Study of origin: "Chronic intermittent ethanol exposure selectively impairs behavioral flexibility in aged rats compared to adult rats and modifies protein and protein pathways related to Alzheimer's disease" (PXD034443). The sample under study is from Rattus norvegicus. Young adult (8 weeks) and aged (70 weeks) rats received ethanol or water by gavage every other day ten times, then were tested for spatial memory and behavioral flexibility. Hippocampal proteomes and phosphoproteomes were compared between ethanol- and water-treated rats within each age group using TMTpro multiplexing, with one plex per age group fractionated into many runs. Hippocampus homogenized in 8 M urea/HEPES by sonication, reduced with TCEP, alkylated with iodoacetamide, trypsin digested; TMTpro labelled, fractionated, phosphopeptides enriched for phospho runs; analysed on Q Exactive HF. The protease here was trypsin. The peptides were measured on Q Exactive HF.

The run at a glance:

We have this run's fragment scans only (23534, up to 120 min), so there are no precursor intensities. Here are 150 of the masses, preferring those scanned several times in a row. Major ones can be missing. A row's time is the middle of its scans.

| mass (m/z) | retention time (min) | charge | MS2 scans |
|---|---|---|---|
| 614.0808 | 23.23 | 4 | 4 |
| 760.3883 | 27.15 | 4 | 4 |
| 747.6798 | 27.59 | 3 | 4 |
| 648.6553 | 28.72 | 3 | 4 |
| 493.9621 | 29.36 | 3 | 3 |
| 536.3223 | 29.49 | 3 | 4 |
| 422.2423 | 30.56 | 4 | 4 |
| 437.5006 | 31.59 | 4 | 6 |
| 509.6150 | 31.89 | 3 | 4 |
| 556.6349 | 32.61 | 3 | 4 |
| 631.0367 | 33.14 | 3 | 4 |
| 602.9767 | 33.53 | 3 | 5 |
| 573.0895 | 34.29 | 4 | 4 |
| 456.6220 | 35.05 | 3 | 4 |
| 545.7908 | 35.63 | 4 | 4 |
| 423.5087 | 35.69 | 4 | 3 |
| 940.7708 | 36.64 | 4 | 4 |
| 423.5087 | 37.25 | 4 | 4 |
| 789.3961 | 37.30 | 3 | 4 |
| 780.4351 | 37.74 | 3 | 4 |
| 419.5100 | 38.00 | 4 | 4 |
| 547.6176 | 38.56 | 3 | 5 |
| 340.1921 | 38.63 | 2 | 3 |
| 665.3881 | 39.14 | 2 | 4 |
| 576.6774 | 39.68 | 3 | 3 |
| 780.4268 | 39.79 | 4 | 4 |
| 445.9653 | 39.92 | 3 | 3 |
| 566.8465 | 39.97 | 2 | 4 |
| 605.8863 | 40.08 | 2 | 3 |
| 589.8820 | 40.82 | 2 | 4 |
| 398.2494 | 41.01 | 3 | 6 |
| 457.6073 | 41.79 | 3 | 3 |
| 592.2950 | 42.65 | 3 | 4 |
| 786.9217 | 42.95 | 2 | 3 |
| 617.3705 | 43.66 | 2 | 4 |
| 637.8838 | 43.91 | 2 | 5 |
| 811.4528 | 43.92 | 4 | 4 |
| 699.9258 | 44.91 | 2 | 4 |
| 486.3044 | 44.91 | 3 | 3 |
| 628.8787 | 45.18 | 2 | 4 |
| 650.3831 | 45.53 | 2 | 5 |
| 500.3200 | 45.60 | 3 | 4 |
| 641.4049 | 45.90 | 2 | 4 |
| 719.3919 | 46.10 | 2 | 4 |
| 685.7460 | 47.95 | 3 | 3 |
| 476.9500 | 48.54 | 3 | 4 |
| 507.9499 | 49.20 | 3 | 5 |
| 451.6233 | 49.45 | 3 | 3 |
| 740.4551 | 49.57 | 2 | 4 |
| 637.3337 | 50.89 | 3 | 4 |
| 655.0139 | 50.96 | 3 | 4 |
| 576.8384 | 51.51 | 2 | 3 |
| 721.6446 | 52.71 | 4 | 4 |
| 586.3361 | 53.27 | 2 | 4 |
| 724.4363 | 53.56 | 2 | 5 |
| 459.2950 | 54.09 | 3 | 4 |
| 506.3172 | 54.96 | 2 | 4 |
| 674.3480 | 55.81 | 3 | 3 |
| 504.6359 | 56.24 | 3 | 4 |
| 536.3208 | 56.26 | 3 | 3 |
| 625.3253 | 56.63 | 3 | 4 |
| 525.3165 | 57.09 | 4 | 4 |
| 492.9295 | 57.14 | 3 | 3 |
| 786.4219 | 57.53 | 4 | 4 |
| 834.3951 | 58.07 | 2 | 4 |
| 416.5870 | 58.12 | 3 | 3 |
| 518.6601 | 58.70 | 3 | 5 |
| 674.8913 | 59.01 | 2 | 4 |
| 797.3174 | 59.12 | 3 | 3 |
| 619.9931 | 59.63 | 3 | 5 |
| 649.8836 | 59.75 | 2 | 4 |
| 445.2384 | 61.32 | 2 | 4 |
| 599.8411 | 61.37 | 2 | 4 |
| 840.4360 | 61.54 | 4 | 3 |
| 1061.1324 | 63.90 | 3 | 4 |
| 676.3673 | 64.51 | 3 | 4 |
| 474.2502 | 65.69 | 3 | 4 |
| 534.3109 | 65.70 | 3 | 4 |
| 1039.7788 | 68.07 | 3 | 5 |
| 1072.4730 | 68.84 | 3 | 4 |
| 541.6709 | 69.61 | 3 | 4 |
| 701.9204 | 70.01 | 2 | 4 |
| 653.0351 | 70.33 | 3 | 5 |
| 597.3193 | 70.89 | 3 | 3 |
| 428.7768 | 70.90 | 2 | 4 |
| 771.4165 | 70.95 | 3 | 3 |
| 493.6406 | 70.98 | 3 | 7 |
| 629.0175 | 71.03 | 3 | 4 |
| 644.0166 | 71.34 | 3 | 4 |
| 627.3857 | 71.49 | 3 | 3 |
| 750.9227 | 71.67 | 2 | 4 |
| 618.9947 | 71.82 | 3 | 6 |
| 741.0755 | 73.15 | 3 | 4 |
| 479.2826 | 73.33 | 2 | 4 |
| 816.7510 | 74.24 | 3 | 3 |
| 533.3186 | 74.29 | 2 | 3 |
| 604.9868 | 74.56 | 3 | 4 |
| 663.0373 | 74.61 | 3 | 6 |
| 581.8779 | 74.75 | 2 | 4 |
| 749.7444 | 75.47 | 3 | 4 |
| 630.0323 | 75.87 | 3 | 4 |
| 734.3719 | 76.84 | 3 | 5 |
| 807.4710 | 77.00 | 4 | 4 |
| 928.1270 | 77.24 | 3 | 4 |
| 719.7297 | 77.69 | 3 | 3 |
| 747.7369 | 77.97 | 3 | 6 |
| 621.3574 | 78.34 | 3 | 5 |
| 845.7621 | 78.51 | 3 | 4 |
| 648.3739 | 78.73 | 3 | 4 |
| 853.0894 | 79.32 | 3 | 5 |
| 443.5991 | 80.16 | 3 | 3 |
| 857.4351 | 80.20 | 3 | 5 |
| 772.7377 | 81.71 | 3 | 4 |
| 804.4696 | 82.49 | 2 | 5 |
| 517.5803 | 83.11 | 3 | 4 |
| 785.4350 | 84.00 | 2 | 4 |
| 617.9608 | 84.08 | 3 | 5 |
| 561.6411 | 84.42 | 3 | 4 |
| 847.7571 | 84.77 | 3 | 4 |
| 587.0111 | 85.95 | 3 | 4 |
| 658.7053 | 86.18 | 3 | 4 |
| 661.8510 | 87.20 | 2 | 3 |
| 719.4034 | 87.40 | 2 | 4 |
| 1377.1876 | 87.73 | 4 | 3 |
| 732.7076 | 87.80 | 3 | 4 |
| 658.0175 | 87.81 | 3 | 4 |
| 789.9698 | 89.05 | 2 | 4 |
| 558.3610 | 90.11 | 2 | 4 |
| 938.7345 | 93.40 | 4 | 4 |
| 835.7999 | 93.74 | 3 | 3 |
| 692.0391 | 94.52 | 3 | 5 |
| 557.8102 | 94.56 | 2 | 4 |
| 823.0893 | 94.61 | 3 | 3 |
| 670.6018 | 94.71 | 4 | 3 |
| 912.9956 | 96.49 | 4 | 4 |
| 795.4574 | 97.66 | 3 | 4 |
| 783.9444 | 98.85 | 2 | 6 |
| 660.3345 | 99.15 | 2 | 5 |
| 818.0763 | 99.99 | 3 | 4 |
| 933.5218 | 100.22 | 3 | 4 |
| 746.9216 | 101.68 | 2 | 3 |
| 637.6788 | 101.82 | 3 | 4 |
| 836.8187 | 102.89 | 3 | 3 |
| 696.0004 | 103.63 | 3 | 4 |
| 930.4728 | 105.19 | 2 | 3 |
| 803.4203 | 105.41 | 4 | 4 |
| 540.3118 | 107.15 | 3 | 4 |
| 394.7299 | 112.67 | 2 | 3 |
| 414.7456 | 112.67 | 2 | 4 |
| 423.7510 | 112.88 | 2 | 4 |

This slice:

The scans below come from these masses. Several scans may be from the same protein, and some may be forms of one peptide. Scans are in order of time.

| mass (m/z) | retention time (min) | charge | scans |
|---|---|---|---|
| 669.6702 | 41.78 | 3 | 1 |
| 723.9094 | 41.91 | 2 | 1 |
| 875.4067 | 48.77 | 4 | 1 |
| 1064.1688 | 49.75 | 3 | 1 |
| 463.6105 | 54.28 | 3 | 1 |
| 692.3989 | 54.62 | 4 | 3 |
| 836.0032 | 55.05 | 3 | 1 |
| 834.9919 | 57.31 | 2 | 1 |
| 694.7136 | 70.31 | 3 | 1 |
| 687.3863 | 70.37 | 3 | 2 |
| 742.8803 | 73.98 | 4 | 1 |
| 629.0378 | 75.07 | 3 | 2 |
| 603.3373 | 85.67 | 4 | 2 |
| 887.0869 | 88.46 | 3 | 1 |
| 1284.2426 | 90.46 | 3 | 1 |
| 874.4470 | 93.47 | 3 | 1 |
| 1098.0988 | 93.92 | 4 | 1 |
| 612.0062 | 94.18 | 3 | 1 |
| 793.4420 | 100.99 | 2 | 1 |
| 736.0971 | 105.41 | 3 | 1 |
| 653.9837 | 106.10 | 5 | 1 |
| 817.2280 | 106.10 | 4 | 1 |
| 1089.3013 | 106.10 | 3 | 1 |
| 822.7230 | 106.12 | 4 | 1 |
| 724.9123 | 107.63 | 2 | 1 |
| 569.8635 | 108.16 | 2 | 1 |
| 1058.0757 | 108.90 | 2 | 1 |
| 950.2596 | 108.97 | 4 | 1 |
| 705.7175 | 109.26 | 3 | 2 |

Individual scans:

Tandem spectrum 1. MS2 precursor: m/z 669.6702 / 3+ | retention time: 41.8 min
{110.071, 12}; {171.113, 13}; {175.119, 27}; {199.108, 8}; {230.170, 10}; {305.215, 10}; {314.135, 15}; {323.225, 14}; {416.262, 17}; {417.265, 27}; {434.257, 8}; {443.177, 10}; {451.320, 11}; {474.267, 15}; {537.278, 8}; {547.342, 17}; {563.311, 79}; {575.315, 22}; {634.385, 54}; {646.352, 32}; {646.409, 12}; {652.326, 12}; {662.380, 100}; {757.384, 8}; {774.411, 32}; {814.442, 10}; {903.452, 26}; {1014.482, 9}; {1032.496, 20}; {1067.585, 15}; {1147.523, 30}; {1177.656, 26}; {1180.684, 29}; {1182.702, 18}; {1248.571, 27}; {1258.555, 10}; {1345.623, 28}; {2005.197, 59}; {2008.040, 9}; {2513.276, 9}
Peak annotations:
662.380,b5
563.311,b4
634.385,a5
646.352,y6
774.411,y7
1147.523,y10
1345.623,y12
1248.571,y11
175.119,y1
903.452,y8
575.315,y5
1032.496,y9
314.135,PTD internal
474.267,y4
171.113,GL internal
305.215,cleaved tag
443.177,PTDE internal
1014.482,y9-H2O
757.384,y7-NH3
199.108,PT internal
Interpretation: (tmtpro)-SGGGVPTDEEQATGLER, firm, 99%

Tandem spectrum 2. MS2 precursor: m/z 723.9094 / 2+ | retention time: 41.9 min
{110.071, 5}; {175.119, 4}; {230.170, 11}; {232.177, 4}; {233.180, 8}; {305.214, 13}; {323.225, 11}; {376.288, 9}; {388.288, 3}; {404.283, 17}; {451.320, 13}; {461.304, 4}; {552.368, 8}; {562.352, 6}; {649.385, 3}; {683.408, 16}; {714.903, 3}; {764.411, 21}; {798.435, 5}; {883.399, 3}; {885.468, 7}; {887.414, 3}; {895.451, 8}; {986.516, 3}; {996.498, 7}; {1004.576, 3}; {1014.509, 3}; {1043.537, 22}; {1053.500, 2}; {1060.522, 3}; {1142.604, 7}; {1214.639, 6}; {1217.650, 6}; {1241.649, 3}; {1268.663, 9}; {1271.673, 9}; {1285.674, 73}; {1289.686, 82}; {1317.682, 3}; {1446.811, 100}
Peak annotations:
1446.811,prec
1043.537,y7
764.411,b5
404.283,b1
683.408,y3
305.214,cleaved tag
451.320,y1
376.288,a1
552.368,y2
895.451,b6
996.498,b7
885.468,y5
562.352,b3
798.435,y4
461.304,b2
714.903,prec-H2O++
986.516,y6
649.385,b4
Interpretation: (tmtpro)-VGTSDMTK(tmtpro), firm, 99%

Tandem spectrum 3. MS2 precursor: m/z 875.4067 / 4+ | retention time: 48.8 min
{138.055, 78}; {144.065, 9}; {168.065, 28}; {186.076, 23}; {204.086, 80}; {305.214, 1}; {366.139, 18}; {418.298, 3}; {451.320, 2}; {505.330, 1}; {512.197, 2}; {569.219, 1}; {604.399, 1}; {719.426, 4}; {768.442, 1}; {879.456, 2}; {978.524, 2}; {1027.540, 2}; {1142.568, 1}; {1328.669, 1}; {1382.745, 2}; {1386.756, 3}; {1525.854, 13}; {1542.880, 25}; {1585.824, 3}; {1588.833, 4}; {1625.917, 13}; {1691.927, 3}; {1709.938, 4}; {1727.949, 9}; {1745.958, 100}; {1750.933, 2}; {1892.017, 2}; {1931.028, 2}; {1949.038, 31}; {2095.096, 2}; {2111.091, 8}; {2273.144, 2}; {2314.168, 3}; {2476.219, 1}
Peak annotations:
1745.958,Y1
204.086,HexNAc oxonium
138.055,HexNAc fragment oxonium
1949.038,Y2
168.065,HexNAc-2H2O oxonium
1542.880,Y0
186.076,HexNAc-H2O oxonium
366.139,HexHexNAc oxonium
144.065,HexNAc fragment oxonium
2111.091,Y3
719.426,b4
418.298,b1
2273.144,Y4
978.524,b6
451.320,y1
512.197,HexHexNAcFuc oxonium
1892.017,Y1+Fuc
879.456,b5
2095.096,Y2+Fuc
604.399,b3
305.214,cleaved tag
505.330,b2
Interpretation: (tmtpro)-LSVDC(cam)VNK(tmtpro), glycosylated (about 1956 Da of glycan, composition uncertain), good, 90%

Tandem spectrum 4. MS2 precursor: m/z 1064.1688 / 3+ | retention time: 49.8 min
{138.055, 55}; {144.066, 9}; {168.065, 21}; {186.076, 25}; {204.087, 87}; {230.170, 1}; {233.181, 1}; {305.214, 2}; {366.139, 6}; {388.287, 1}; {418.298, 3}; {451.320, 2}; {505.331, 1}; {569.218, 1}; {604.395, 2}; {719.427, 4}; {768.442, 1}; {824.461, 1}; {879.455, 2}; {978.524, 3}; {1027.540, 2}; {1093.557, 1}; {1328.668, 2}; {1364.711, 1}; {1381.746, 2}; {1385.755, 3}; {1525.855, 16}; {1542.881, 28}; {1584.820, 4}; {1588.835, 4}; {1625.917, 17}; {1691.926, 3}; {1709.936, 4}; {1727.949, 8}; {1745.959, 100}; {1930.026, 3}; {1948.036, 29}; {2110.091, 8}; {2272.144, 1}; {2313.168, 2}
Peak annotations:
1745.959,Y1
204.087,HexNAc oxonium
138.055,HexNAc fragment oxonium
1542.881,Y0
186.076,HexNAc-H2O oxonium
168.065,HexNAc-2H2O oxonium
144.066,HexNAc fragment oxonium
366.139,HexHexNAc oxonium
719.427,b4
418.298,b1
978.524,b6
604.395,b3
451.320,y1
879.455,b5
305.214,cleaved tag
824.461,y4
505.331,b2
Interpretation: (tmtpro)-LSVDC(cam)VNK(tmtpro), glycosylated (about 1648 Da of glycan, composition uncertain), good, 90%

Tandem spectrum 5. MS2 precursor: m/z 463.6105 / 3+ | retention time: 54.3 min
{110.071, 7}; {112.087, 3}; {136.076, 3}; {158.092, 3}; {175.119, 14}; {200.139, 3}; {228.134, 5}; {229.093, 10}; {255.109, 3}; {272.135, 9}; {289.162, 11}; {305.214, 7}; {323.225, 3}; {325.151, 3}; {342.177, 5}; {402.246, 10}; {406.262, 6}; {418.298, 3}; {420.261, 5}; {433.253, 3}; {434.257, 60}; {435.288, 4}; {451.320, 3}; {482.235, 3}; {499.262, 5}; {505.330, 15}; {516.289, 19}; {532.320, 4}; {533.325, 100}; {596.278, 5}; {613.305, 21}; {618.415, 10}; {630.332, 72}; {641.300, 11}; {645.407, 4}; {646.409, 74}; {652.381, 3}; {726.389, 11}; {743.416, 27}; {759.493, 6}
Peak annotations:
533.325,b2
646.409,b3
630.332,y5
434.257,b1
743.416,y6
613.305,y5-NH3
516.289,y4
505.330,a2
175.119,y1
726.389,y6-NH3
289.162,y2
402.246,y3
229.093,NN internal
618.415,a3
272.135,y2-NH3
305.214,cleaved tag
759.493,b4
406.262,a1
342.177,INN internal
228.134,IN internal
499.262,y4-NH3
158.092,y1-NH3
200.139,IN-CO internal
112.087,immonium R-NH3
Interpretation: (tmtpro)-EVLINNINR, firm, 99%

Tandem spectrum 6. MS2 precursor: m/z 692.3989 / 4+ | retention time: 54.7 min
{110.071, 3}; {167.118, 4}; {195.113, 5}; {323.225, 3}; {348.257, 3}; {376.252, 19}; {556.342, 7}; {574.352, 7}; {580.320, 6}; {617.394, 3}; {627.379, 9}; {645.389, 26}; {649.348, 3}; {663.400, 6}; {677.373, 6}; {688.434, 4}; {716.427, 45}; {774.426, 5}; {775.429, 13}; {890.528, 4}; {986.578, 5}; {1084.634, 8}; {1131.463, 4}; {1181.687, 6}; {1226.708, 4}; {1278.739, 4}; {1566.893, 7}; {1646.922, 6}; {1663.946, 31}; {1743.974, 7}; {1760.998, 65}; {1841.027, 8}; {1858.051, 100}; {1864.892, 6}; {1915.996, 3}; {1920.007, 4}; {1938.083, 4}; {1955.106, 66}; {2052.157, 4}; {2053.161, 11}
Peak annotations:
716.427,b5
645.389,b4
376.252,b1
627.379,b4-H2O
574.352,b3
556.342,b3-H2O
580.320,y5
677.373,y6
774.426,y7
688.434,a5
617.394,a4
348.257,a1
Interpretation: (tmtpro)-APTAAPPPPPPSRPGVVVPPPPPNR, good, 90%

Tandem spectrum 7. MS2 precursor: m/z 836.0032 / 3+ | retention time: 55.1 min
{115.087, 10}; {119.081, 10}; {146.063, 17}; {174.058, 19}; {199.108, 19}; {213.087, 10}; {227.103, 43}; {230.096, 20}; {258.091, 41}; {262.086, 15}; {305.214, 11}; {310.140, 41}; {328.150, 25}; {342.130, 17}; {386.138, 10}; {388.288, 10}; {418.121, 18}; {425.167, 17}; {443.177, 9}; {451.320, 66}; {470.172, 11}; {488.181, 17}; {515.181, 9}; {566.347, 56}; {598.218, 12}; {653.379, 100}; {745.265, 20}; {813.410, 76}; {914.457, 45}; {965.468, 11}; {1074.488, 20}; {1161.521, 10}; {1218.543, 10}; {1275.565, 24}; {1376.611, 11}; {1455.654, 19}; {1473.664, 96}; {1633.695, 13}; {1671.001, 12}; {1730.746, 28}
Peak annotations:
653.379,y3
1473.664,y11
813.410,y4
451.320,y1
566.347,y2
914.457,y5
227.103,PE internal
258.091,C(cam)P internal
310.140,PET-H2O internal
1730.746,y13
328.150,PET internal
1275.565,y9
230.096,C(cam)P-CO internal
1074.488,y6
745.265,PETC(cam)PC(cam) internal
174.058,b1
1455.654,y11-H2O
199.108,PT internal
418.121,C(cam)PC(cam) internal
146.063,a1
342.130,DPE internal
488.181,PETC(cam) internal
262.086,TC(cam) internal
1633.695,y12
598.218,b5-H2O
1376.611,y10
305.214,cleaved tag
1218.543,y8
386.138,b3
1161.521,y7
213.087,DP internal
443.177,DPET internal
515.181,b4
Interpretation: (ac)-MDPETC(cam)PC(cam)PTGGSC(cam)TC(cam)SDK(tmtpro), firm, 99%

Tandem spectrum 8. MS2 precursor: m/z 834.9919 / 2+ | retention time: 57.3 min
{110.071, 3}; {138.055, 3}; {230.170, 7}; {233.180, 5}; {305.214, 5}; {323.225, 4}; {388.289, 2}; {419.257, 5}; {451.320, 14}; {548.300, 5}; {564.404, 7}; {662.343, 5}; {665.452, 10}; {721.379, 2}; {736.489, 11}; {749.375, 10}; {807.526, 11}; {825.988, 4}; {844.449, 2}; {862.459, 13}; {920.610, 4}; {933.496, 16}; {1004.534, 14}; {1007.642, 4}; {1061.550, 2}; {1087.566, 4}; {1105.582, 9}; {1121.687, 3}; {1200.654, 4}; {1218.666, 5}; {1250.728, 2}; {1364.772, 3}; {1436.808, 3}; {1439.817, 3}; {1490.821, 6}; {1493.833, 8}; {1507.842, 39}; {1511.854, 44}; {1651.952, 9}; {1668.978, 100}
Peak annotations:
1668.978,prec
933.496,b6
451.320,y1
1004.534,b7
862.459,b5
807.526,y5
736.489,y4
665.452,y3
749.375,b4
1105.582,b8
564.404,y2
662.343,b3
305.214,cleaved tag
1218.666,b9
419.257,b1
548.300,b2
1200.654,b9-H2O
825.988,prec-H2O++
1087.566,b8-H2O
1007.642,y7
920.610,y6
1121.687,y8
844.449,b5-H2O
721.379,a4
1250.728,y9
Interpretation: (tmtpro)-NENSLAATLK(tmtpro), firm, 99%

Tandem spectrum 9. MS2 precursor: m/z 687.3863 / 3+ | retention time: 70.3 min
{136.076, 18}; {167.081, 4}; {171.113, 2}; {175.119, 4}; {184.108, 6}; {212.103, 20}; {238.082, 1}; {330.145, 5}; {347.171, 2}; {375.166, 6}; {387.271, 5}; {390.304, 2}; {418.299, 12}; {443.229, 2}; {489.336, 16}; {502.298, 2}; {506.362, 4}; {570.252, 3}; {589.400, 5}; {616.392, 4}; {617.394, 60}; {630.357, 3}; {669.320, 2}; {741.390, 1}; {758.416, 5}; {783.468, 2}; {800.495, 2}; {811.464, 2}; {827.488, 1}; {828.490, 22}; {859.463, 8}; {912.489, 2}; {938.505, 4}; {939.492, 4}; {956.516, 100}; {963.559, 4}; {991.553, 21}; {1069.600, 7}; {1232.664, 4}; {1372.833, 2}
Peak annotations:
956.516,y8
617.394,b3
828.490,b5
991.553,b6
212.103,PN internal
136.076,immonium Y
489.336,b2
418.299,b1
859.463,y7
1069.600,y9
375.166,PNY internal
184.108,PN-CO internal
387.271,y3
758.416,y6
589.400,a3
175.119,y1
938.505,y8-H2O
963.559,a6
939.492,y8-NH3
1232.664,y10
570.252,PTQQD internal
630.357,y5
390.304,a1
800.495,a5
502.298,y4
669.320,PTQQDV internal
811.464,b5-NH3
741.390,y6-NH3
Interpretation: (tmtpro)-IAQPNYIPTQQDVLR, firm, 99%

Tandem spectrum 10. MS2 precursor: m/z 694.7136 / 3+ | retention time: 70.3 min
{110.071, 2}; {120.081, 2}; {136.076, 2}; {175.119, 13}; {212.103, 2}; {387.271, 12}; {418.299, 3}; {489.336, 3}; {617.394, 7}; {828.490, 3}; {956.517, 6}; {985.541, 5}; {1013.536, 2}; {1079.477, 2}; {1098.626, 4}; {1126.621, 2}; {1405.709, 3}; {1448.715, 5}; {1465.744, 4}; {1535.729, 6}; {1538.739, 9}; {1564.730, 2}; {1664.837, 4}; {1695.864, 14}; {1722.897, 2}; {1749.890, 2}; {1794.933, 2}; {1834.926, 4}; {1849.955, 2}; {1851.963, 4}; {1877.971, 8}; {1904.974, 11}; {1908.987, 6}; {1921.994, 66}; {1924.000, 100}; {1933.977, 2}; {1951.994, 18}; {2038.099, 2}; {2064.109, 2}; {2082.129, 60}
Peak annotations: nothing assigned
Interpretation: no reliable match

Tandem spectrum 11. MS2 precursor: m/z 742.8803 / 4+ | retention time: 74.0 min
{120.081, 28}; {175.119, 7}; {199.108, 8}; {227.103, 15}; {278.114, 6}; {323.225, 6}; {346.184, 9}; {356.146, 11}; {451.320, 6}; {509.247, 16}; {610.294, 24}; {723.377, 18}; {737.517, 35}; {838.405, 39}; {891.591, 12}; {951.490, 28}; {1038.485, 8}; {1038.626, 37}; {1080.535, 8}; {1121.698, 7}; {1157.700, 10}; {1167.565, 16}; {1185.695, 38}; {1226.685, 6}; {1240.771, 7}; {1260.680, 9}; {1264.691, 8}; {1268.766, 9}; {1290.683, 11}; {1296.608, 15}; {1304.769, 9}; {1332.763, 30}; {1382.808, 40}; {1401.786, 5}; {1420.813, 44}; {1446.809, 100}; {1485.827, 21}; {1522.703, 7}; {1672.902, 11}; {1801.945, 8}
Peak annotations:
1446.809,b7
1382.808,b7-CH4SO
838.405,y7
1185.695,b5
1038.626,b4
737.517,b1
1332.763,b6
120.081,immonium F
951.490,y8
610.294,y5
723.377,y6
509.247,y4
1167.565,y10
227.103,PE internal
1296.608,y11
891.591,b3
1672.902,b9
356.146,PEE internal
1157.700,a5
1304.769,a6
1268.766,b6-CH4SO
346.184,y3
1080.535,y9
199.108,PE-CO internal
1801.945,b10
1121.698,b5-CH4SO
175.119,y1
1522.703,y13
Interpretation: (tmtpro)-K(tmtpro)PGM(ox)FFNPEESELDLTYGNR, firm, 99%

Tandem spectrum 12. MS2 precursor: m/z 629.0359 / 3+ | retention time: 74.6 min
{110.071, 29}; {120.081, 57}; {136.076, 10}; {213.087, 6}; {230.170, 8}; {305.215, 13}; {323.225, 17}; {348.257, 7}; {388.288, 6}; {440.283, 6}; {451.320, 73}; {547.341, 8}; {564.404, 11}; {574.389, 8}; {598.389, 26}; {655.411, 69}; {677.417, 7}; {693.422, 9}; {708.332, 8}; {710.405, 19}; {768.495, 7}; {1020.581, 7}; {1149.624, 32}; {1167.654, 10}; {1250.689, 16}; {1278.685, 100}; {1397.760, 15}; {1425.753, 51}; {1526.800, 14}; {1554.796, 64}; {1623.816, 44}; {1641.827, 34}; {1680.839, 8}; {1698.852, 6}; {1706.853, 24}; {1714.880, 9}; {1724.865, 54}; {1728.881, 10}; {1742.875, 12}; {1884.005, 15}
Peak annotations:
451.320,y1
710.405,b3
305.215,cleaved tag
564.404,y2
136.076,immonium Y
547.341,b2
Interpretation: (tmtpro)-ELYPSLEGQLK(tmtpro), good, 90%
Apparently also in the isolation window: (tmtpro)-IRPGEYEQFESTIGFK(tmtpro) (4+, m/z 628.10): y2 598.389, y3 655.411, y4 768.495, b6 1020.581, b7 1149.624

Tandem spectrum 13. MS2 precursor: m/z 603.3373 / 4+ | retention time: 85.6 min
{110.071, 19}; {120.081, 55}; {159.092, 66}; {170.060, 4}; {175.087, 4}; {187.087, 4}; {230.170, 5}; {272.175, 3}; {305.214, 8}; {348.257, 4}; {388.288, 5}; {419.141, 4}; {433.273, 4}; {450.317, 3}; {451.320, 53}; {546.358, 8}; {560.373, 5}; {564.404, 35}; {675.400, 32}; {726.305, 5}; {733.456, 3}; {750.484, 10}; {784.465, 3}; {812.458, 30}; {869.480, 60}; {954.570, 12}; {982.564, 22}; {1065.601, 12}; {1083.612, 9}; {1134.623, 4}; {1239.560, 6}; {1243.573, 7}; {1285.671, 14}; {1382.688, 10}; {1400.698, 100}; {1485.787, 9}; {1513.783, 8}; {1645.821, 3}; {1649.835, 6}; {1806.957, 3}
Peak annotations:
1400.698,b11
159.092,immonium W
869.480,b6
120.081,immonium F
451.320,y1
564.404,y2
675.400,b4
812.458,b5
982.564,b7
110.071,immonium H
1285.671,b10
1065.601,b8-H2O
954.570,a7
750.484,y3
1382.688,b11-H2O
1485.787,a12
1083.612,b8
305.214,cleaved tag
546.358,b3
1513.783,b12
419.141,TSDD internal
433.273,b2
733.456,y3-NH3
784.465,a5
Interpretation: (tmtpro)-GALEHGITSDDIFWLK(tmtpro), firm, 99%

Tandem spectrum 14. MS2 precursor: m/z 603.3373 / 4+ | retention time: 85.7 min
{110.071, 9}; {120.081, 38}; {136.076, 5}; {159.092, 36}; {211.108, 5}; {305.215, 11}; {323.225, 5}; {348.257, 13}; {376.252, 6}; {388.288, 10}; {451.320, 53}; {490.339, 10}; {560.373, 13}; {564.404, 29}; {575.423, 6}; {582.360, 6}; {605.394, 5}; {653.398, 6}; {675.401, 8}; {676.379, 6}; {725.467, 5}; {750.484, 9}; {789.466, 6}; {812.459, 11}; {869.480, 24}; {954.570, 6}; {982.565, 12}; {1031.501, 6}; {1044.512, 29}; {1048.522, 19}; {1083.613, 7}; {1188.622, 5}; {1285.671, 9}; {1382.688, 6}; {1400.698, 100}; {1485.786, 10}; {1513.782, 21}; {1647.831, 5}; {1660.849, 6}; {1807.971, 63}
Same precursor as scan 13 and at about the same time. Shared peaks include scan 13's b7, b8, b10, b11, b12, y1, y2 and y3.
Peak annotations:
1400.698,b11
451.320,y1
120.081,immonium F
159.092,immonium W
564.404,y2
869.480,b6
1513.782,b12
982.565,b7
812.459,b5
305.215,cleaved tag
1485.786,a12
1285.671,b10
750.484,y3
110.071,immonium H
675.401,b4
1083.613,b8
1660.849,b13
1382.688,b11-H2O
954.570,a7
Interpretation: (tmtpro)-GALEHGITSDDIFWLK(tmtpro), firm, 99%

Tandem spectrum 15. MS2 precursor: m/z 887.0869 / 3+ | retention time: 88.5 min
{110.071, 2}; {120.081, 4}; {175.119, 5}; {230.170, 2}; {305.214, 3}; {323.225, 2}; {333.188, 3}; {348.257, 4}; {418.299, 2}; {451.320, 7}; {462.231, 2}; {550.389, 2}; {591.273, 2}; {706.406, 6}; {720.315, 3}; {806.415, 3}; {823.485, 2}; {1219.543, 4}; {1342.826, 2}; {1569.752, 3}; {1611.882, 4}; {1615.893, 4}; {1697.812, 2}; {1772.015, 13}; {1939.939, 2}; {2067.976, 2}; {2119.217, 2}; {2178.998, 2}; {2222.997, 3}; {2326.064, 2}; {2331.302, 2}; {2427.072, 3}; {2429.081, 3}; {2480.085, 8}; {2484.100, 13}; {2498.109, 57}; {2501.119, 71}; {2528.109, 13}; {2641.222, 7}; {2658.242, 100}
Peak annotations:
175.119,y1
1219.543,y10
333.188,y3
305.214,cleaved tag
806.415,b4
1569.752,b10
720.315,y6
591.273,y5
1697.812,b11
462.231,y4
1939.939,b13
Interpretation: (tmtpro)-MQQNIQELEEQLEEEESAR + a sodium ion in place of a proton (+21.982 Da) (site open), tentative, 40%; else anything else, tentative, 60%

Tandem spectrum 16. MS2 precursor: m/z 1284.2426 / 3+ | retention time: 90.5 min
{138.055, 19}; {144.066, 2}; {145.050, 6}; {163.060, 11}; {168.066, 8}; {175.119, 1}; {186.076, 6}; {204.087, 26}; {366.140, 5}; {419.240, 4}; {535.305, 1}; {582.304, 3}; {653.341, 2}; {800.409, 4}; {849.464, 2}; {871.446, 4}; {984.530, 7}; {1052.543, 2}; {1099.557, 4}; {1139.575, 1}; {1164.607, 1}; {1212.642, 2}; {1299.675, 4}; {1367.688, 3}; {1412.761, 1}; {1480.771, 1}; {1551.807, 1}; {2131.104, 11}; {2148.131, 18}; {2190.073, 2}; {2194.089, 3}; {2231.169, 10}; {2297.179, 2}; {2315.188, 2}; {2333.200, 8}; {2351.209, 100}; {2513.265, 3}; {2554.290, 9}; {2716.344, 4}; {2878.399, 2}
Peak annotations:
2351.209,Y1
204.087,HexNAc oxonium
138.055,HexNAc fragment oxonium
2148.131,Y0
2554.290,Y2
168.066,HexNAc-2H2O oxonium
984.530,y8
186.076,HexNAc-H2O oxonium
366.140,HexHexNAc oxonium
1099.557,y9
2716.344,Y3
871.446,y7
800.409,y6
1299.675,y11
419.240,y3
582.304,y4
653.341,y5
1212.642,y10
144.066,HexNAc fragment oxonium
849.464,b5
2878.399,Y4
535.305,b2
1164.607,b8
175.119,y1
1412.761,y12
Interpretation: (tmtpro)-TESN(HexNAc2Hex8)LSIDIAFAYPFR, good, 90%

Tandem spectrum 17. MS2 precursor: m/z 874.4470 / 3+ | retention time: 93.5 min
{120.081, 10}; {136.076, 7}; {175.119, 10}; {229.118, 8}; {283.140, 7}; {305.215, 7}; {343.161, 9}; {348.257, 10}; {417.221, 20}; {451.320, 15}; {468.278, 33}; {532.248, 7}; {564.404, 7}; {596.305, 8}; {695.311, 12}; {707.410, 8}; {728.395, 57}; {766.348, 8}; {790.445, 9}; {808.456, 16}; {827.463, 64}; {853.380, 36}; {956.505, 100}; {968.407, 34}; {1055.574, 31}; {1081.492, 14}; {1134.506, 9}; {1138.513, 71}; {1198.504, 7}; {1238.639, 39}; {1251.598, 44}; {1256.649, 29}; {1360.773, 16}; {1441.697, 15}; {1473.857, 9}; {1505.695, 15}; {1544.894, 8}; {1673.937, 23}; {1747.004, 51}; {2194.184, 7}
Peak annotations:
956.505,b5
1138.513,y10
827.463,b4
728.395,b3
1251.598,y11
1238.639,b8-H2O
853.380,y7
968.407,y8
468.278,b1
1055.574,b6
1256.649,b8
417.221,y3
1081.492,y9
695.311,y5
175.119,y1
343.161,EVN internal
766.348,y6
229.118,VE internal
532.248,y4
136.076,immonium Y
305.215,cleaved tag
Interpretation: (tmtpro)-YPYVEVNSILGIDSAYDQNR via the M+1 peak, firm, 99%

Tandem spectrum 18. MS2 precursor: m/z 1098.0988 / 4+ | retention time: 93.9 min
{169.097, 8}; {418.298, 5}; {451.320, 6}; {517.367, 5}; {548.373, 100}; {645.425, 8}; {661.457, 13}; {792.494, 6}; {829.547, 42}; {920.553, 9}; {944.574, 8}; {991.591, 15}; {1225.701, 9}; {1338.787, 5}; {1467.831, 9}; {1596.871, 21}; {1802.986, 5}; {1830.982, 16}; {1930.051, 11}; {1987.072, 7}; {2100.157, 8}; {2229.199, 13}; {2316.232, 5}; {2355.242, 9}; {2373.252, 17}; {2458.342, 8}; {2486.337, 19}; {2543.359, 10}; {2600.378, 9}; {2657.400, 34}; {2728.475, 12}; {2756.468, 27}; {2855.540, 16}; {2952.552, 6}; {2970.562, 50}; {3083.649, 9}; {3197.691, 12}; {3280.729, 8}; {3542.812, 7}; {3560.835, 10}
Peak annotations:
548.373,y2
2970.562,b26
829.547,y5
2657.400,b23
2756.468,b24
1596.871,b11
2486.337,b20
2373.252,b19
1830.982,b13
2855.540,b25
991.591,b6
2229.199,b17
661.457,y3
2728.475,a24
3197.691,b28
1930.051,b14
2543.359,b21
3560.835,b31
2600.378,b22
3083.649,b27
1225.701,b8
920.553,b5
1467.831,b10
2355.242,b19-H2O
169.097,AP internal
2458.342,a20
944.574,y6
645.425,b3
3280.729,b29-H2O
2100.157,b16
1987.072,b15
3542.812,b31-H2O
451.320,y1
2952.552,b26-H2O
792.494,b4
418.298,b1
517.367,b2
1338.787,b9
2316.232,b18
1802.986,a13
Interpretation: (tmtpro)-LVQFQAPHLEEPHVGLESGIGGGVVDLNTFDPALPK(tmtpro), firm, 99%

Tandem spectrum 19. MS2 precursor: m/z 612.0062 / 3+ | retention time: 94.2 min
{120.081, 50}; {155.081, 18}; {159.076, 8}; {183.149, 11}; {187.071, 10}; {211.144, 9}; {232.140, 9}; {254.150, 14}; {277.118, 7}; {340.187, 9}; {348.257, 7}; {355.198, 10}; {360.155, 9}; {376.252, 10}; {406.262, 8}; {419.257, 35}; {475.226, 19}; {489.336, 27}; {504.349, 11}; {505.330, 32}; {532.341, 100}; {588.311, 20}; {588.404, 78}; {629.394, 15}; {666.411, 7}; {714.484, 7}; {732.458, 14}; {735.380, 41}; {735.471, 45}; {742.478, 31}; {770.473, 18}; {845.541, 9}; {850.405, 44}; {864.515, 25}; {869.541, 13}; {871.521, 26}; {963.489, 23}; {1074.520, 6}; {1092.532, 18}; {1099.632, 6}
Peak annotations:
532.341,b2
120.081,immonium F
850.405,y7
735.380,y6
419.257,b1
742.478,b4
871.521,b5
963.489,y8
588.311,y5
475.226,y4
1092.532,y9
629.394,b3
504.349,a2
183.149,LP-CO internal
187.071,EG internal
232.140,y2
211.144,LP internal
340.187,PLE internal
159.076,EG-CO internal
714.484,a4
1074.520,y9-H2O
1099.632,b7
Interpretation: (tmtpro)-NLPLELDFLNEGR, firm, 99%

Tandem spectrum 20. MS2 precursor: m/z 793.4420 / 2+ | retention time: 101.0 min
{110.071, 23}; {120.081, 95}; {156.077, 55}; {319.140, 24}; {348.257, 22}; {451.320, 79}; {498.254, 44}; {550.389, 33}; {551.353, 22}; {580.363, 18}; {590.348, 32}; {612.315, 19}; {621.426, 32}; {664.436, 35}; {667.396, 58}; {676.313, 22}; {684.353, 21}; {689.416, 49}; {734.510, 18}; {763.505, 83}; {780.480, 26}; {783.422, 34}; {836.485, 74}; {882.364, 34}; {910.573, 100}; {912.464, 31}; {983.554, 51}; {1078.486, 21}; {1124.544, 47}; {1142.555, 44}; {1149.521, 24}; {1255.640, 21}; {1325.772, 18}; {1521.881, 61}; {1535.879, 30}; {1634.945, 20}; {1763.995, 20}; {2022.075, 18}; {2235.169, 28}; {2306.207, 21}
Peak annotations:
910.573,b5
120.081,immonium F
763.505,b4
156.077,y1
664.436,b3
319.140,y2
110.071,immonium H
676.313,y5
551.353,b2
612.315,y5-CH4SO
Interpretation: (tmtpro)-FVLVFPLM(ox)YH, good, 95%; else (tmtpro)-FVLVFP(ox)LMYH, speculative, 5%
The doubt is over which residue is modified.

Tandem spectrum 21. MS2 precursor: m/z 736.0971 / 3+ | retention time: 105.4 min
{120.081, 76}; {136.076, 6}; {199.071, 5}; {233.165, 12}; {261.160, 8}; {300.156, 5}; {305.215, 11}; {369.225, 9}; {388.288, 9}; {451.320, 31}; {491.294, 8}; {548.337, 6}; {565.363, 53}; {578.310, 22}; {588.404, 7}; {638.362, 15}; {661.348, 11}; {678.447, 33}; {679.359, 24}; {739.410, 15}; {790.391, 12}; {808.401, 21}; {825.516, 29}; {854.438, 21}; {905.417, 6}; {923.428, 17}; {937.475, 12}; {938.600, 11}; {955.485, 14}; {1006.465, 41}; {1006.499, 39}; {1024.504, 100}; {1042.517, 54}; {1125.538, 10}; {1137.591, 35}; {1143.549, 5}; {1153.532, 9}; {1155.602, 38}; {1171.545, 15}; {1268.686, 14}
Peak annotations:
1024.504,b6-H2O
120.081,immonium F
1042.517,b6
565.363,y2
1155.602,b7
1137.591,b7-H2O
678.447,y3
451.320,y1
825.516,y4
854.438,b4
739.410,b3
638.362,b2
1268.686,b8
955.485,b5
233.165,LF-CO internal
937.475,b5-H2O
938.600,y5
305.215,cleaved tag
491.294,b1
261.160,LF internal
548.337,y2-NH3
Interpretation: (tmtpro)-WFTDTSIILFLNK(tmtpro), firm, 99%

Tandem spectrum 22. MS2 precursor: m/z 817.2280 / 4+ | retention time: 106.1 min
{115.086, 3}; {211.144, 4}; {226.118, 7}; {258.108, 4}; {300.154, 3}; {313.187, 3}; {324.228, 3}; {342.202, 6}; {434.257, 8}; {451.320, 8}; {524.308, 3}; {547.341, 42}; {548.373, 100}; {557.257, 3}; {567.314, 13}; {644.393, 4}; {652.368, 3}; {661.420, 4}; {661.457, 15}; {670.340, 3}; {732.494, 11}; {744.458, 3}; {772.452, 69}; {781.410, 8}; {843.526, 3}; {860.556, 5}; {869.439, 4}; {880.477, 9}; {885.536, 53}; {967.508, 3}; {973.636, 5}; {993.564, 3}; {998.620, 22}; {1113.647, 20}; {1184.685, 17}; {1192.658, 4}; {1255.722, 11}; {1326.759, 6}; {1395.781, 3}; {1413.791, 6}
Peak annotations:
548.373,y2
772.452,b4
885.536,b5
547.341,b2
998.620,b6
1113.647,b7
1184.685,b8
661.457,y3
567.314,PQLLD internal
1255.722,b9
732.494,y4
451.320,y1
434.257,b1
226.118,PQ internal
1326.759,b10
342.202,LLD internal
1413.791,b11
973.636,y6
860.556,y5
644.393,b3
211.144,IP internal
258.108,EQ internal
744.458,a4
652.368,PLIAEQ internal
1395.781,b11-H2O
843.526,y5-NH3
313.187,LQA internal
524.308,PLIAE internal
324.228,PLI internal
300.154,LDA internal
Interpretation: (tmtpro)-EIPQLLDAAASPLIAEQEVLQALPK(tmtpro), firm, 99%

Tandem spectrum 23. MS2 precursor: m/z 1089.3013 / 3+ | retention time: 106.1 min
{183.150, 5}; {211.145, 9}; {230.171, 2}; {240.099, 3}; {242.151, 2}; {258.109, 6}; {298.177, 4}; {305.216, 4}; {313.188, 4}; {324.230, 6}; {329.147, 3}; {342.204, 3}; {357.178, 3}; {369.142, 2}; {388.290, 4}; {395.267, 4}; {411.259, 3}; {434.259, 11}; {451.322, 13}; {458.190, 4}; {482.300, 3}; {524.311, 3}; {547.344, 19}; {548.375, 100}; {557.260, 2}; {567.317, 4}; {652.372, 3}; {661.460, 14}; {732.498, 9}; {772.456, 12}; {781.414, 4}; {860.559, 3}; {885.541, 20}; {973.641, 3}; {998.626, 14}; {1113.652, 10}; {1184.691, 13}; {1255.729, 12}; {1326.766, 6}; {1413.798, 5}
The same neutral mass as scan 22, at another charge and at about the same time. Shared peaks include scan 22's b10, b11, y1, y2, y3, y4, y5 and y6.
Peak annotations:
548.375,y2
885.541,b5
547.344,b2
661.460,y3
998.626,b6
1184.691,b8
451.322,y1
1255.729,b9
772.456,b4
434.259,b1
1113.652,b7
211.145,IP internal
732.498,y4
258.109,EQ internal
324.230,PLI internal
1326.766,b10
183.150,IP-CO internal
1413.798,b11
395.267,PLIA internal
458.190,AEQE internal
305.216,cleaved tag
567.317,PQLLD internal
313.188,LQA internal
298.177,SPL internal
357.178,QEV internal
524.311,PLIAE internal
240.099,EQ-H2O internal
411.259,SPLI internal
329.147,AEQ internal
860.559,y5
973.641,y6
342.204,LLD internal
652.372,PLIAEQ internal
242.151,QL internal
Interpretation: (tmtpro)-EIPQLLDAAASPLIAEQEVLQALPK(tmtpro), firm, 99%

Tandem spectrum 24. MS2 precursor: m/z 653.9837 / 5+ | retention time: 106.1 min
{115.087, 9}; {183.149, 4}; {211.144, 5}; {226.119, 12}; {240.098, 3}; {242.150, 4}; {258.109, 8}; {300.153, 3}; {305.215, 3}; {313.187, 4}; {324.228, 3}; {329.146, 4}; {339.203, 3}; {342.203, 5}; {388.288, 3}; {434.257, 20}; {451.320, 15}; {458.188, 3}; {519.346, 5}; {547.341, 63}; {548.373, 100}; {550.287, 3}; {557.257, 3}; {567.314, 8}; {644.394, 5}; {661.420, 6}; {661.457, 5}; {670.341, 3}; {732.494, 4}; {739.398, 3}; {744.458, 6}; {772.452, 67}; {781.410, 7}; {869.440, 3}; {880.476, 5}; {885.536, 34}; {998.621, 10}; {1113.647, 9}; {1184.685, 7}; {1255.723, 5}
The same neutral mass as scan 23, at another charge and at about the same time. Recurring here: scan 23's b6, b7, b8, b9, y1, y2, y3 and y4.
Peak annotations:
548.373,y2
772.452,b4
547.341,b2
885.536,b5
434.257,b1
451.320,y1
226.119,PQ internal
998.621,b6
1113.647,b7
258.109,EQ internal
567.314,PQLLD internal
1184.685,b8
744.458,a4
644.394,b3
661.457,y3
342.203,LLD internal
211.144,IP internal
1255.723,b9
519.346,a2
329.146,AEQ internal
242.150,QL internal
732.494,y4
183.149,IP-CO internal
313.187,LQA internal
458.188,AEQE internal
305.215,cleaved tag
240.098,EQ-H2O internal
324.228,PLI internal
300.153,LDA internal
339.203,IPQ internal
Interpretation: (tmtpro)-EIPQLLDAAASPLIAEQEVLQALPK(tmtpro), firm, 99%

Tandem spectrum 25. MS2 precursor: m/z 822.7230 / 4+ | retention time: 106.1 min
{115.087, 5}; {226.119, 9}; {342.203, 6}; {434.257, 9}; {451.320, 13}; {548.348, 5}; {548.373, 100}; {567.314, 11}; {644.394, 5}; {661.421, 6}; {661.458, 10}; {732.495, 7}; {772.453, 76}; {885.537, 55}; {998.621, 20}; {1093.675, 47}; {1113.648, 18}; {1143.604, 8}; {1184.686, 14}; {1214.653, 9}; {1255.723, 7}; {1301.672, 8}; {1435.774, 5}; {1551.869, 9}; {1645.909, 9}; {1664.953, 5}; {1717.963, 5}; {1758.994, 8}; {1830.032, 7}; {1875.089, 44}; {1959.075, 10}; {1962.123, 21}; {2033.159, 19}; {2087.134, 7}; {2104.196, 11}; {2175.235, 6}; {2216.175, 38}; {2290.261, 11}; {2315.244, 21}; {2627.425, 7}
Against scan 22, this peptide measures about 21.98 Da heavier. Recurring here: that scan's b6, b7, b8, b9, y1, y2, y3 and y4.
Peak annotations:
548.373,y2
772.453,b4
885.537,b5
1875.089,y14
2216.175,b18
1962.123,y15
2315.244,b19
998.621,b6
2033.159,y16
1113.648,b7
1184.686,b8
451.320,y1
2290.261,y19
567.314,PQLLD internal
2104.196,y17
661.458,y3
1959.075,b16
226.119,PQ internal
434.257,b1
1551.869,y11
2087.134,b17
1255.723,b9
732.495,y4
2627.425,b22
342.203,LLD internal
2175.235,y18
1664.953,y12
644.394,b3
Interpretation: (tmtpro)-EIPQLLDAAASPLIAEQEVLQALPK(tmtpro) with a sodium ion in place of a proton (+21.982 Da); the site is not settled, good, 90%

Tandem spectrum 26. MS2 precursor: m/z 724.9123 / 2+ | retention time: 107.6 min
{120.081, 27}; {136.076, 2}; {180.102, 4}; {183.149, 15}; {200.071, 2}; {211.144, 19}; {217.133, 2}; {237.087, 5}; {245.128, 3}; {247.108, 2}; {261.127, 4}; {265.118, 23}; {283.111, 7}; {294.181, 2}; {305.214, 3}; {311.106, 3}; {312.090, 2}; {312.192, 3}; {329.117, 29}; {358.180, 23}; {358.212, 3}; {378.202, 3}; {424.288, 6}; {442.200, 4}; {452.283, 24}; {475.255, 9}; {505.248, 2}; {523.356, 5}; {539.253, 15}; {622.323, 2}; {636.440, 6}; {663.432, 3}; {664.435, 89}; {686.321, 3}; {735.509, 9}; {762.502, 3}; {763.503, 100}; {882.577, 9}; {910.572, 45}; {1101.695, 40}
Compared with scan 20, the neutral mass is about 137.06 Da lighter. Recurring here: scan 20's b3, b4 and b5. Shifted by that mass: that scan's y5 to 539.253 (y4 here).
Peak annotations:
763.503,b4
664.435,b3
910.572,b5
329.117,y2
120.081,immonium F
452.283,b1
265.118,y2-CH4SO
358.180,PLM(ox) internal
211.144,PL internal
183.149,PL-CO internal
539.253,y4
882.577,a5
475.255,y4-CH4SO
735.509,a4
636.440,a3
424.288,a1
523.356,a2
261.127,LM(ox) internal
442.200,y3
245.128,FP internal
311.106,y2-H2O
686.321,y5
305.214,cleaved tag
378.202,y3-CH4SO
358.212,FPL internal
136.076,immonium Y
622.323,y5-CH4SO
505.248,FPLM(ox) internal
217.133,FP-CO internal
Interpretation: (tmtpro)-FVLVFPLM(ox)Y, firm, 99%

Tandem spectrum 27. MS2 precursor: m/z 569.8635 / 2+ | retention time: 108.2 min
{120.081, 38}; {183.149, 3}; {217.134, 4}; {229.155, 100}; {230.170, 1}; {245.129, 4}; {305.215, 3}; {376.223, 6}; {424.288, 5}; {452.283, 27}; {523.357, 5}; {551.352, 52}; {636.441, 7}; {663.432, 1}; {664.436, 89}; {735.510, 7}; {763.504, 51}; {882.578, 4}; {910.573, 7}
Compared with scan 26, the neutral mass is about 310.10 Da lighter. Shared peaks include that scan's b1, b3, b4 and b5. Shifted by that mass: that scan's y4 to 229.155 (y2 here), y5 to 376.223 (y3 here).
Peak annotations:
229.155,y2
664.436,b3
551.352,b2
763.504,b4
120.081,immonium F
452.283,b1
735.510,a4
636.441,a3
910.573,b5
376.223,y3
523.357,a2
424.288,a1
882.578,a5
217.134,FP-CO internal
245.129,FP internal
305.215,cleaved tag
Interpretation: (tmtpro)-FVLVFPL, good, 95%

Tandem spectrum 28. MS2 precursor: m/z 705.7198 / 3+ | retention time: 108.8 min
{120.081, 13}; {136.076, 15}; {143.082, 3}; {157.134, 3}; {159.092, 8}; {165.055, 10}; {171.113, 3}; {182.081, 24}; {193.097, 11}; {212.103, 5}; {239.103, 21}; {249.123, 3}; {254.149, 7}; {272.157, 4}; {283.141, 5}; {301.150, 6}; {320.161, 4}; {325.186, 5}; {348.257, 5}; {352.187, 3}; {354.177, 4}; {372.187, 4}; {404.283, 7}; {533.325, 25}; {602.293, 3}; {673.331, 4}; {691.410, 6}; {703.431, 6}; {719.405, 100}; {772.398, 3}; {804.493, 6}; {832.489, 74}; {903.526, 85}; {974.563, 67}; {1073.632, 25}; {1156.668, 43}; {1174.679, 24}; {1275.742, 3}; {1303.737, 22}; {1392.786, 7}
Peak annotations:
719.405,b3
903.526,b5
832.489,b4
974.563,b6
1156.668,b8-H2O
1073.632,b7
533.325,b2
182.081,y1
1174.679,b8
1303.737,b9-H2O
239.103,y2
136.076,immonium Y
120.081,immonium F
159.092,immonium W
1392.786,b10
404.283,b1
691.410,a3
301.150,AAGT internal
804.493,a4
320.161,TFA internal
171.113,AV internal
249.123,TF internal
352.187,y3
143.082,AA internal
Interpretation: (tmtpro)-VEWIAAVTFAAGTAALGY, firm, 99%

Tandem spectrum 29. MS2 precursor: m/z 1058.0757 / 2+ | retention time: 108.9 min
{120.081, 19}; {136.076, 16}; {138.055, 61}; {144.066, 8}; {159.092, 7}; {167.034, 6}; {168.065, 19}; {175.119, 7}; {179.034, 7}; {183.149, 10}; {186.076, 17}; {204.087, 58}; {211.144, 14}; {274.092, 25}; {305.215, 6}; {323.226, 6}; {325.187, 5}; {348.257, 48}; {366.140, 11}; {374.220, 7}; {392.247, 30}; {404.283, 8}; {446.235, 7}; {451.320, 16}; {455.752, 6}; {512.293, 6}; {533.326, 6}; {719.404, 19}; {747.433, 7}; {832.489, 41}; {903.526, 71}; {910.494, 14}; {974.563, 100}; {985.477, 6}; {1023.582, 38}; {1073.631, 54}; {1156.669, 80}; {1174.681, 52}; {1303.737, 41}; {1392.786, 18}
The same neutral mass as scan 28, in a different charge state and at about the same time. Shared peaks include scan 28's b2, b3, b4, b5, b6, b7, b8 and b10.
Peak annotations:
974.563,b6
1156.669,b8-H2O
903.526,b5
1073.631,b7
1174.681,b8
832.489,b4
1303.737,b9-H2O
120.081,immonium F
719.404,b3
1392.786,b10
136.076,immonium Y
404.283,b1
159.092,immonium W
305.215,cleaved tag
533.326,b2
Interpretation: (tmtpro)-VEWIAAVTFAAGTAALGY, firm, 99%

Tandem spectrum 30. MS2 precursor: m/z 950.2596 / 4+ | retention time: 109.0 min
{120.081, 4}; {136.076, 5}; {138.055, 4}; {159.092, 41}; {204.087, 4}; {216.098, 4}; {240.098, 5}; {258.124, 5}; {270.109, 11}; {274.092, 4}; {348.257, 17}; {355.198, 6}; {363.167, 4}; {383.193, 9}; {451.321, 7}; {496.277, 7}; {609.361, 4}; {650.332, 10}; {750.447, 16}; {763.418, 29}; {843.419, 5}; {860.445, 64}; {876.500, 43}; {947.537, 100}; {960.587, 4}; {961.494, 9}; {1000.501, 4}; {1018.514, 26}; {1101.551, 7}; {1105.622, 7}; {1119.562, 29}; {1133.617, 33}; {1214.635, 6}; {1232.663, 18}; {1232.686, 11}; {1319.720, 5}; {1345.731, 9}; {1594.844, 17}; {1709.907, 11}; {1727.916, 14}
Peak annotations:
947.537,b6
860.445,y8
876.500,b5
159.092,immonium W
1133.617,b7
1119.562,y11
763.418,b4
1018.514,y10
1594.844,b11
1727.916,y17
270.109,PGD internal
1232.686,b8
1709.907,y17-H2O
650.332,b3
961.494,y9
383.193,PGDI internal
1345.731,y13
1101.551,y11-H2O
496.277,PGDIL internal
1105.622,a7
1214.635,y12-H2O
1319.720,b9
843.419,y8-NH3
258.124,AW internal
136.076,immonium Y
1000.501,y10-H2O
363.167,SQF internal
120.081,immonium F
609.361,PGDILL internal
216.098,SQ internal
Interpretation: (tmtpro)-TEDLIAWVSQFVTLYPGDILLTGTPPGVGMFR, good, 90%

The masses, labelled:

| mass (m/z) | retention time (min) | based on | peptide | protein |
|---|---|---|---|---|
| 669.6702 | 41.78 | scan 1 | (tmtpro)-SGGGVPTDEEQATGLER | Cox5b |
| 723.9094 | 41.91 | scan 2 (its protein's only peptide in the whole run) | (tmtpro)-VGTSDMTK(tmtpro) | Igf2r (rests on one peptide) |
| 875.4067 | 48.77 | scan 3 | (tmtpro)-LSVDC(cam)VNK(tmtpro), glycosylated (about 1956 Da of glycan, composition uncertain) | Synpr |
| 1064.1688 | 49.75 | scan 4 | (tmtpro)-LSVDC(cam)VNK(tmtpro) carrying about 1648 Da of N-glycan of unsettled composition | Synpr |
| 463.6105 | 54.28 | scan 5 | (tmtpro)-EVLINNINR | Eif2s1 |
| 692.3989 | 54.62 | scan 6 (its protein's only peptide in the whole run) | (tmtpro)-APTAAPPPPPPSRPGVVVPPPPPNR | Wasl (rests on one peptide) |
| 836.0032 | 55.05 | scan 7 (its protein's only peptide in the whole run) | (ac)-MDPETC(cam)PC(cam)PTGGSC(cam)TC(cam)SDK(tmtpro) | Mt3 (rests on one peptide) |
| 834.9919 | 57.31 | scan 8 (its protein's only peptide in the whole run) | (tmtpro)-NENSLAATLK(tmtpro) | Vma21 (rests on one peptide) |
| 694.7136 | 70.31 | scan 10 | unassigned | - |
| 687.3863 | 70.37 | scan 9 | (tmtpro)-IAQPNYIPTQQDVLR | Gnai1 |
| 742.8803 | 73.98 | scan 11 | (tmtpro)-K(tmtpro)PGM(ox)FFNPEESELDLTYGNR | G6pdx |
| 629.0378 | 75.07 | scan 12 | (tmtpro)-ELYPSLEGQLK(tmtpro) | Uggt1 |
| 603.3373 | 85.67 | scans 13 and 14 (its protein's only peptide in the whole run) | (tmtpro)-GALEHGITSDDIFWLK(tmtpro) | Txnrd2 (rests on one peptide) |
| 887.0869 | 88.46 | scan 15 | (tmtpro)-MQQNIQELEEQLEEEESAR with a sodium ion in place of a proton (+21.982 Da); the site is not settled (only a guess) | Myh9, if the peptide is right |
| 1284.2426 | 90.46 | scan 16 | (tmtpro)-TESN(HexNAc2Hex8)LSIDIAFAYPFR | Synpr |
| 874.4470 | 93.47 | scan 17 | (tmtpro)-YPYVEVNSILGIDSAYDQNR via the M+1 peak | Uggt1 |
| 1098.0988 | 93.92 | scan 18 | (tmtpro)-LVQFQAPHLEEPHVGLESGIGGGVVDLNTFDPALPK(tmtpro) | Fahd2a |
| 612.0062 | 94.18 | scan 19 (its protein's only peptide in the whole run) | (tmtpro)-NLPLELDFLNEGR | Adck1 (rests on one peptide) |
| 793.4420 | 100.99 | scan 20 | (tmtpro)-FVLVFPLM(ox)YH (site uncertain) | Sdhc |
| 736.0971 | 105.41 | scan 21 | (tmtpro)-WFTDTSIILFLNK(tmtpro) | Gnai1 (or a close relative) |
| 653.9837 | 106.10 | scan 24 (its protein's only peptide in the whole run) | (tmtpro)-EIPQLLDAAASPLIAEQEVLQALPK(tmtpro) | Nceh1 (rests on one peptide) |
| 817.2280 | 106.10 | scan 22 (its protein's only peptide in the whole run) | (tmtpro)-EIPQLLDAAASPLIAEQEVLQALPK(tmtpro) | Nceh1 (rests on one peptide) |
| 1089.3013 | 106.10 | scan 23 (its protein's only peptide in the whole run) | (tmtpro)-EIPQLLDAAASPLIAEQEVLQALPK(tmtpro) | Nceh1 (rests on one peptide) |
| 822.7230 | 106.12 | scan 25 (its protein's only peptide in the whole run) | (tmtpro)-EIPQLLDAAASPLIAEQEVLQALPK(tmtpro) + a sodium ion in place of a proton (+21.982 Da) (site open) | Nceh1 (rests on one peptide) |
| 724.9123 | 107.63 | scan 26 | (tmtpro)-FVLVFPLM(ox)Y | Sdhc |
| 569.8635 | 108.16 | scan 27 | (tmtpro)-FVLVFPL | Sdhc |
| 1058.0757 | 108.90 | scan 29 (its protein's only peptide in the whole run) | (tmtpro)-VEWIAAVTFAAGTAALGY | Cisd1 (rests on one peptide) |
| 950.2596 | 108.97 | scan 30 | (tmtpro)-TEDLIAWVSQFVTLYPGDILLTGTPPGVGMFR | Fahd2a |
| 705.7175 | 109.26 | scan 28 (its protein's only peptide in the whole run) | (tmtpro)-VEWIAAVTFAAGTAALGY | Cisd1 (rests on one peptide) |

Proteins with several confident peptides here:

- Scans 3, 4 and 16: 2 peptides of Synaptoporin (Synpr, P22831). These scans cover residues 27-50 of its 265 residues.
- Scans 9 and 21: 2 peptides of Guanine nucleotide-binding protein G(i) subunit alpha-1 (Gnai1, P10824). These scans cover residues 162-176 and 258-270 of its 354 residues. 1 of the peptides could also come from a close relative.
- Scans 12 and 17: 2 peptides of UDP-glucose:glycoprotein glucosyltransferase 1 (Uggt1, Q9JLA3). These scans cover residues 292-302 and 597-616 of its 1551 residues.
- Scans 18 and 30: 2 peptides of Oxaloacetate tautomerase Fahd2a, mitochondrial (Fahd2a, B2RYW9). These scans cover residues 29-64 and 255-286 of its 313 residues.
- Scans 20, 26 and 27: 3 peptides of Succinate dehydrogenase cytochrome b560 subunit, mitochondrial (Sdhc, F7FI92). These scans cover residues 118-127 of its 169 residues.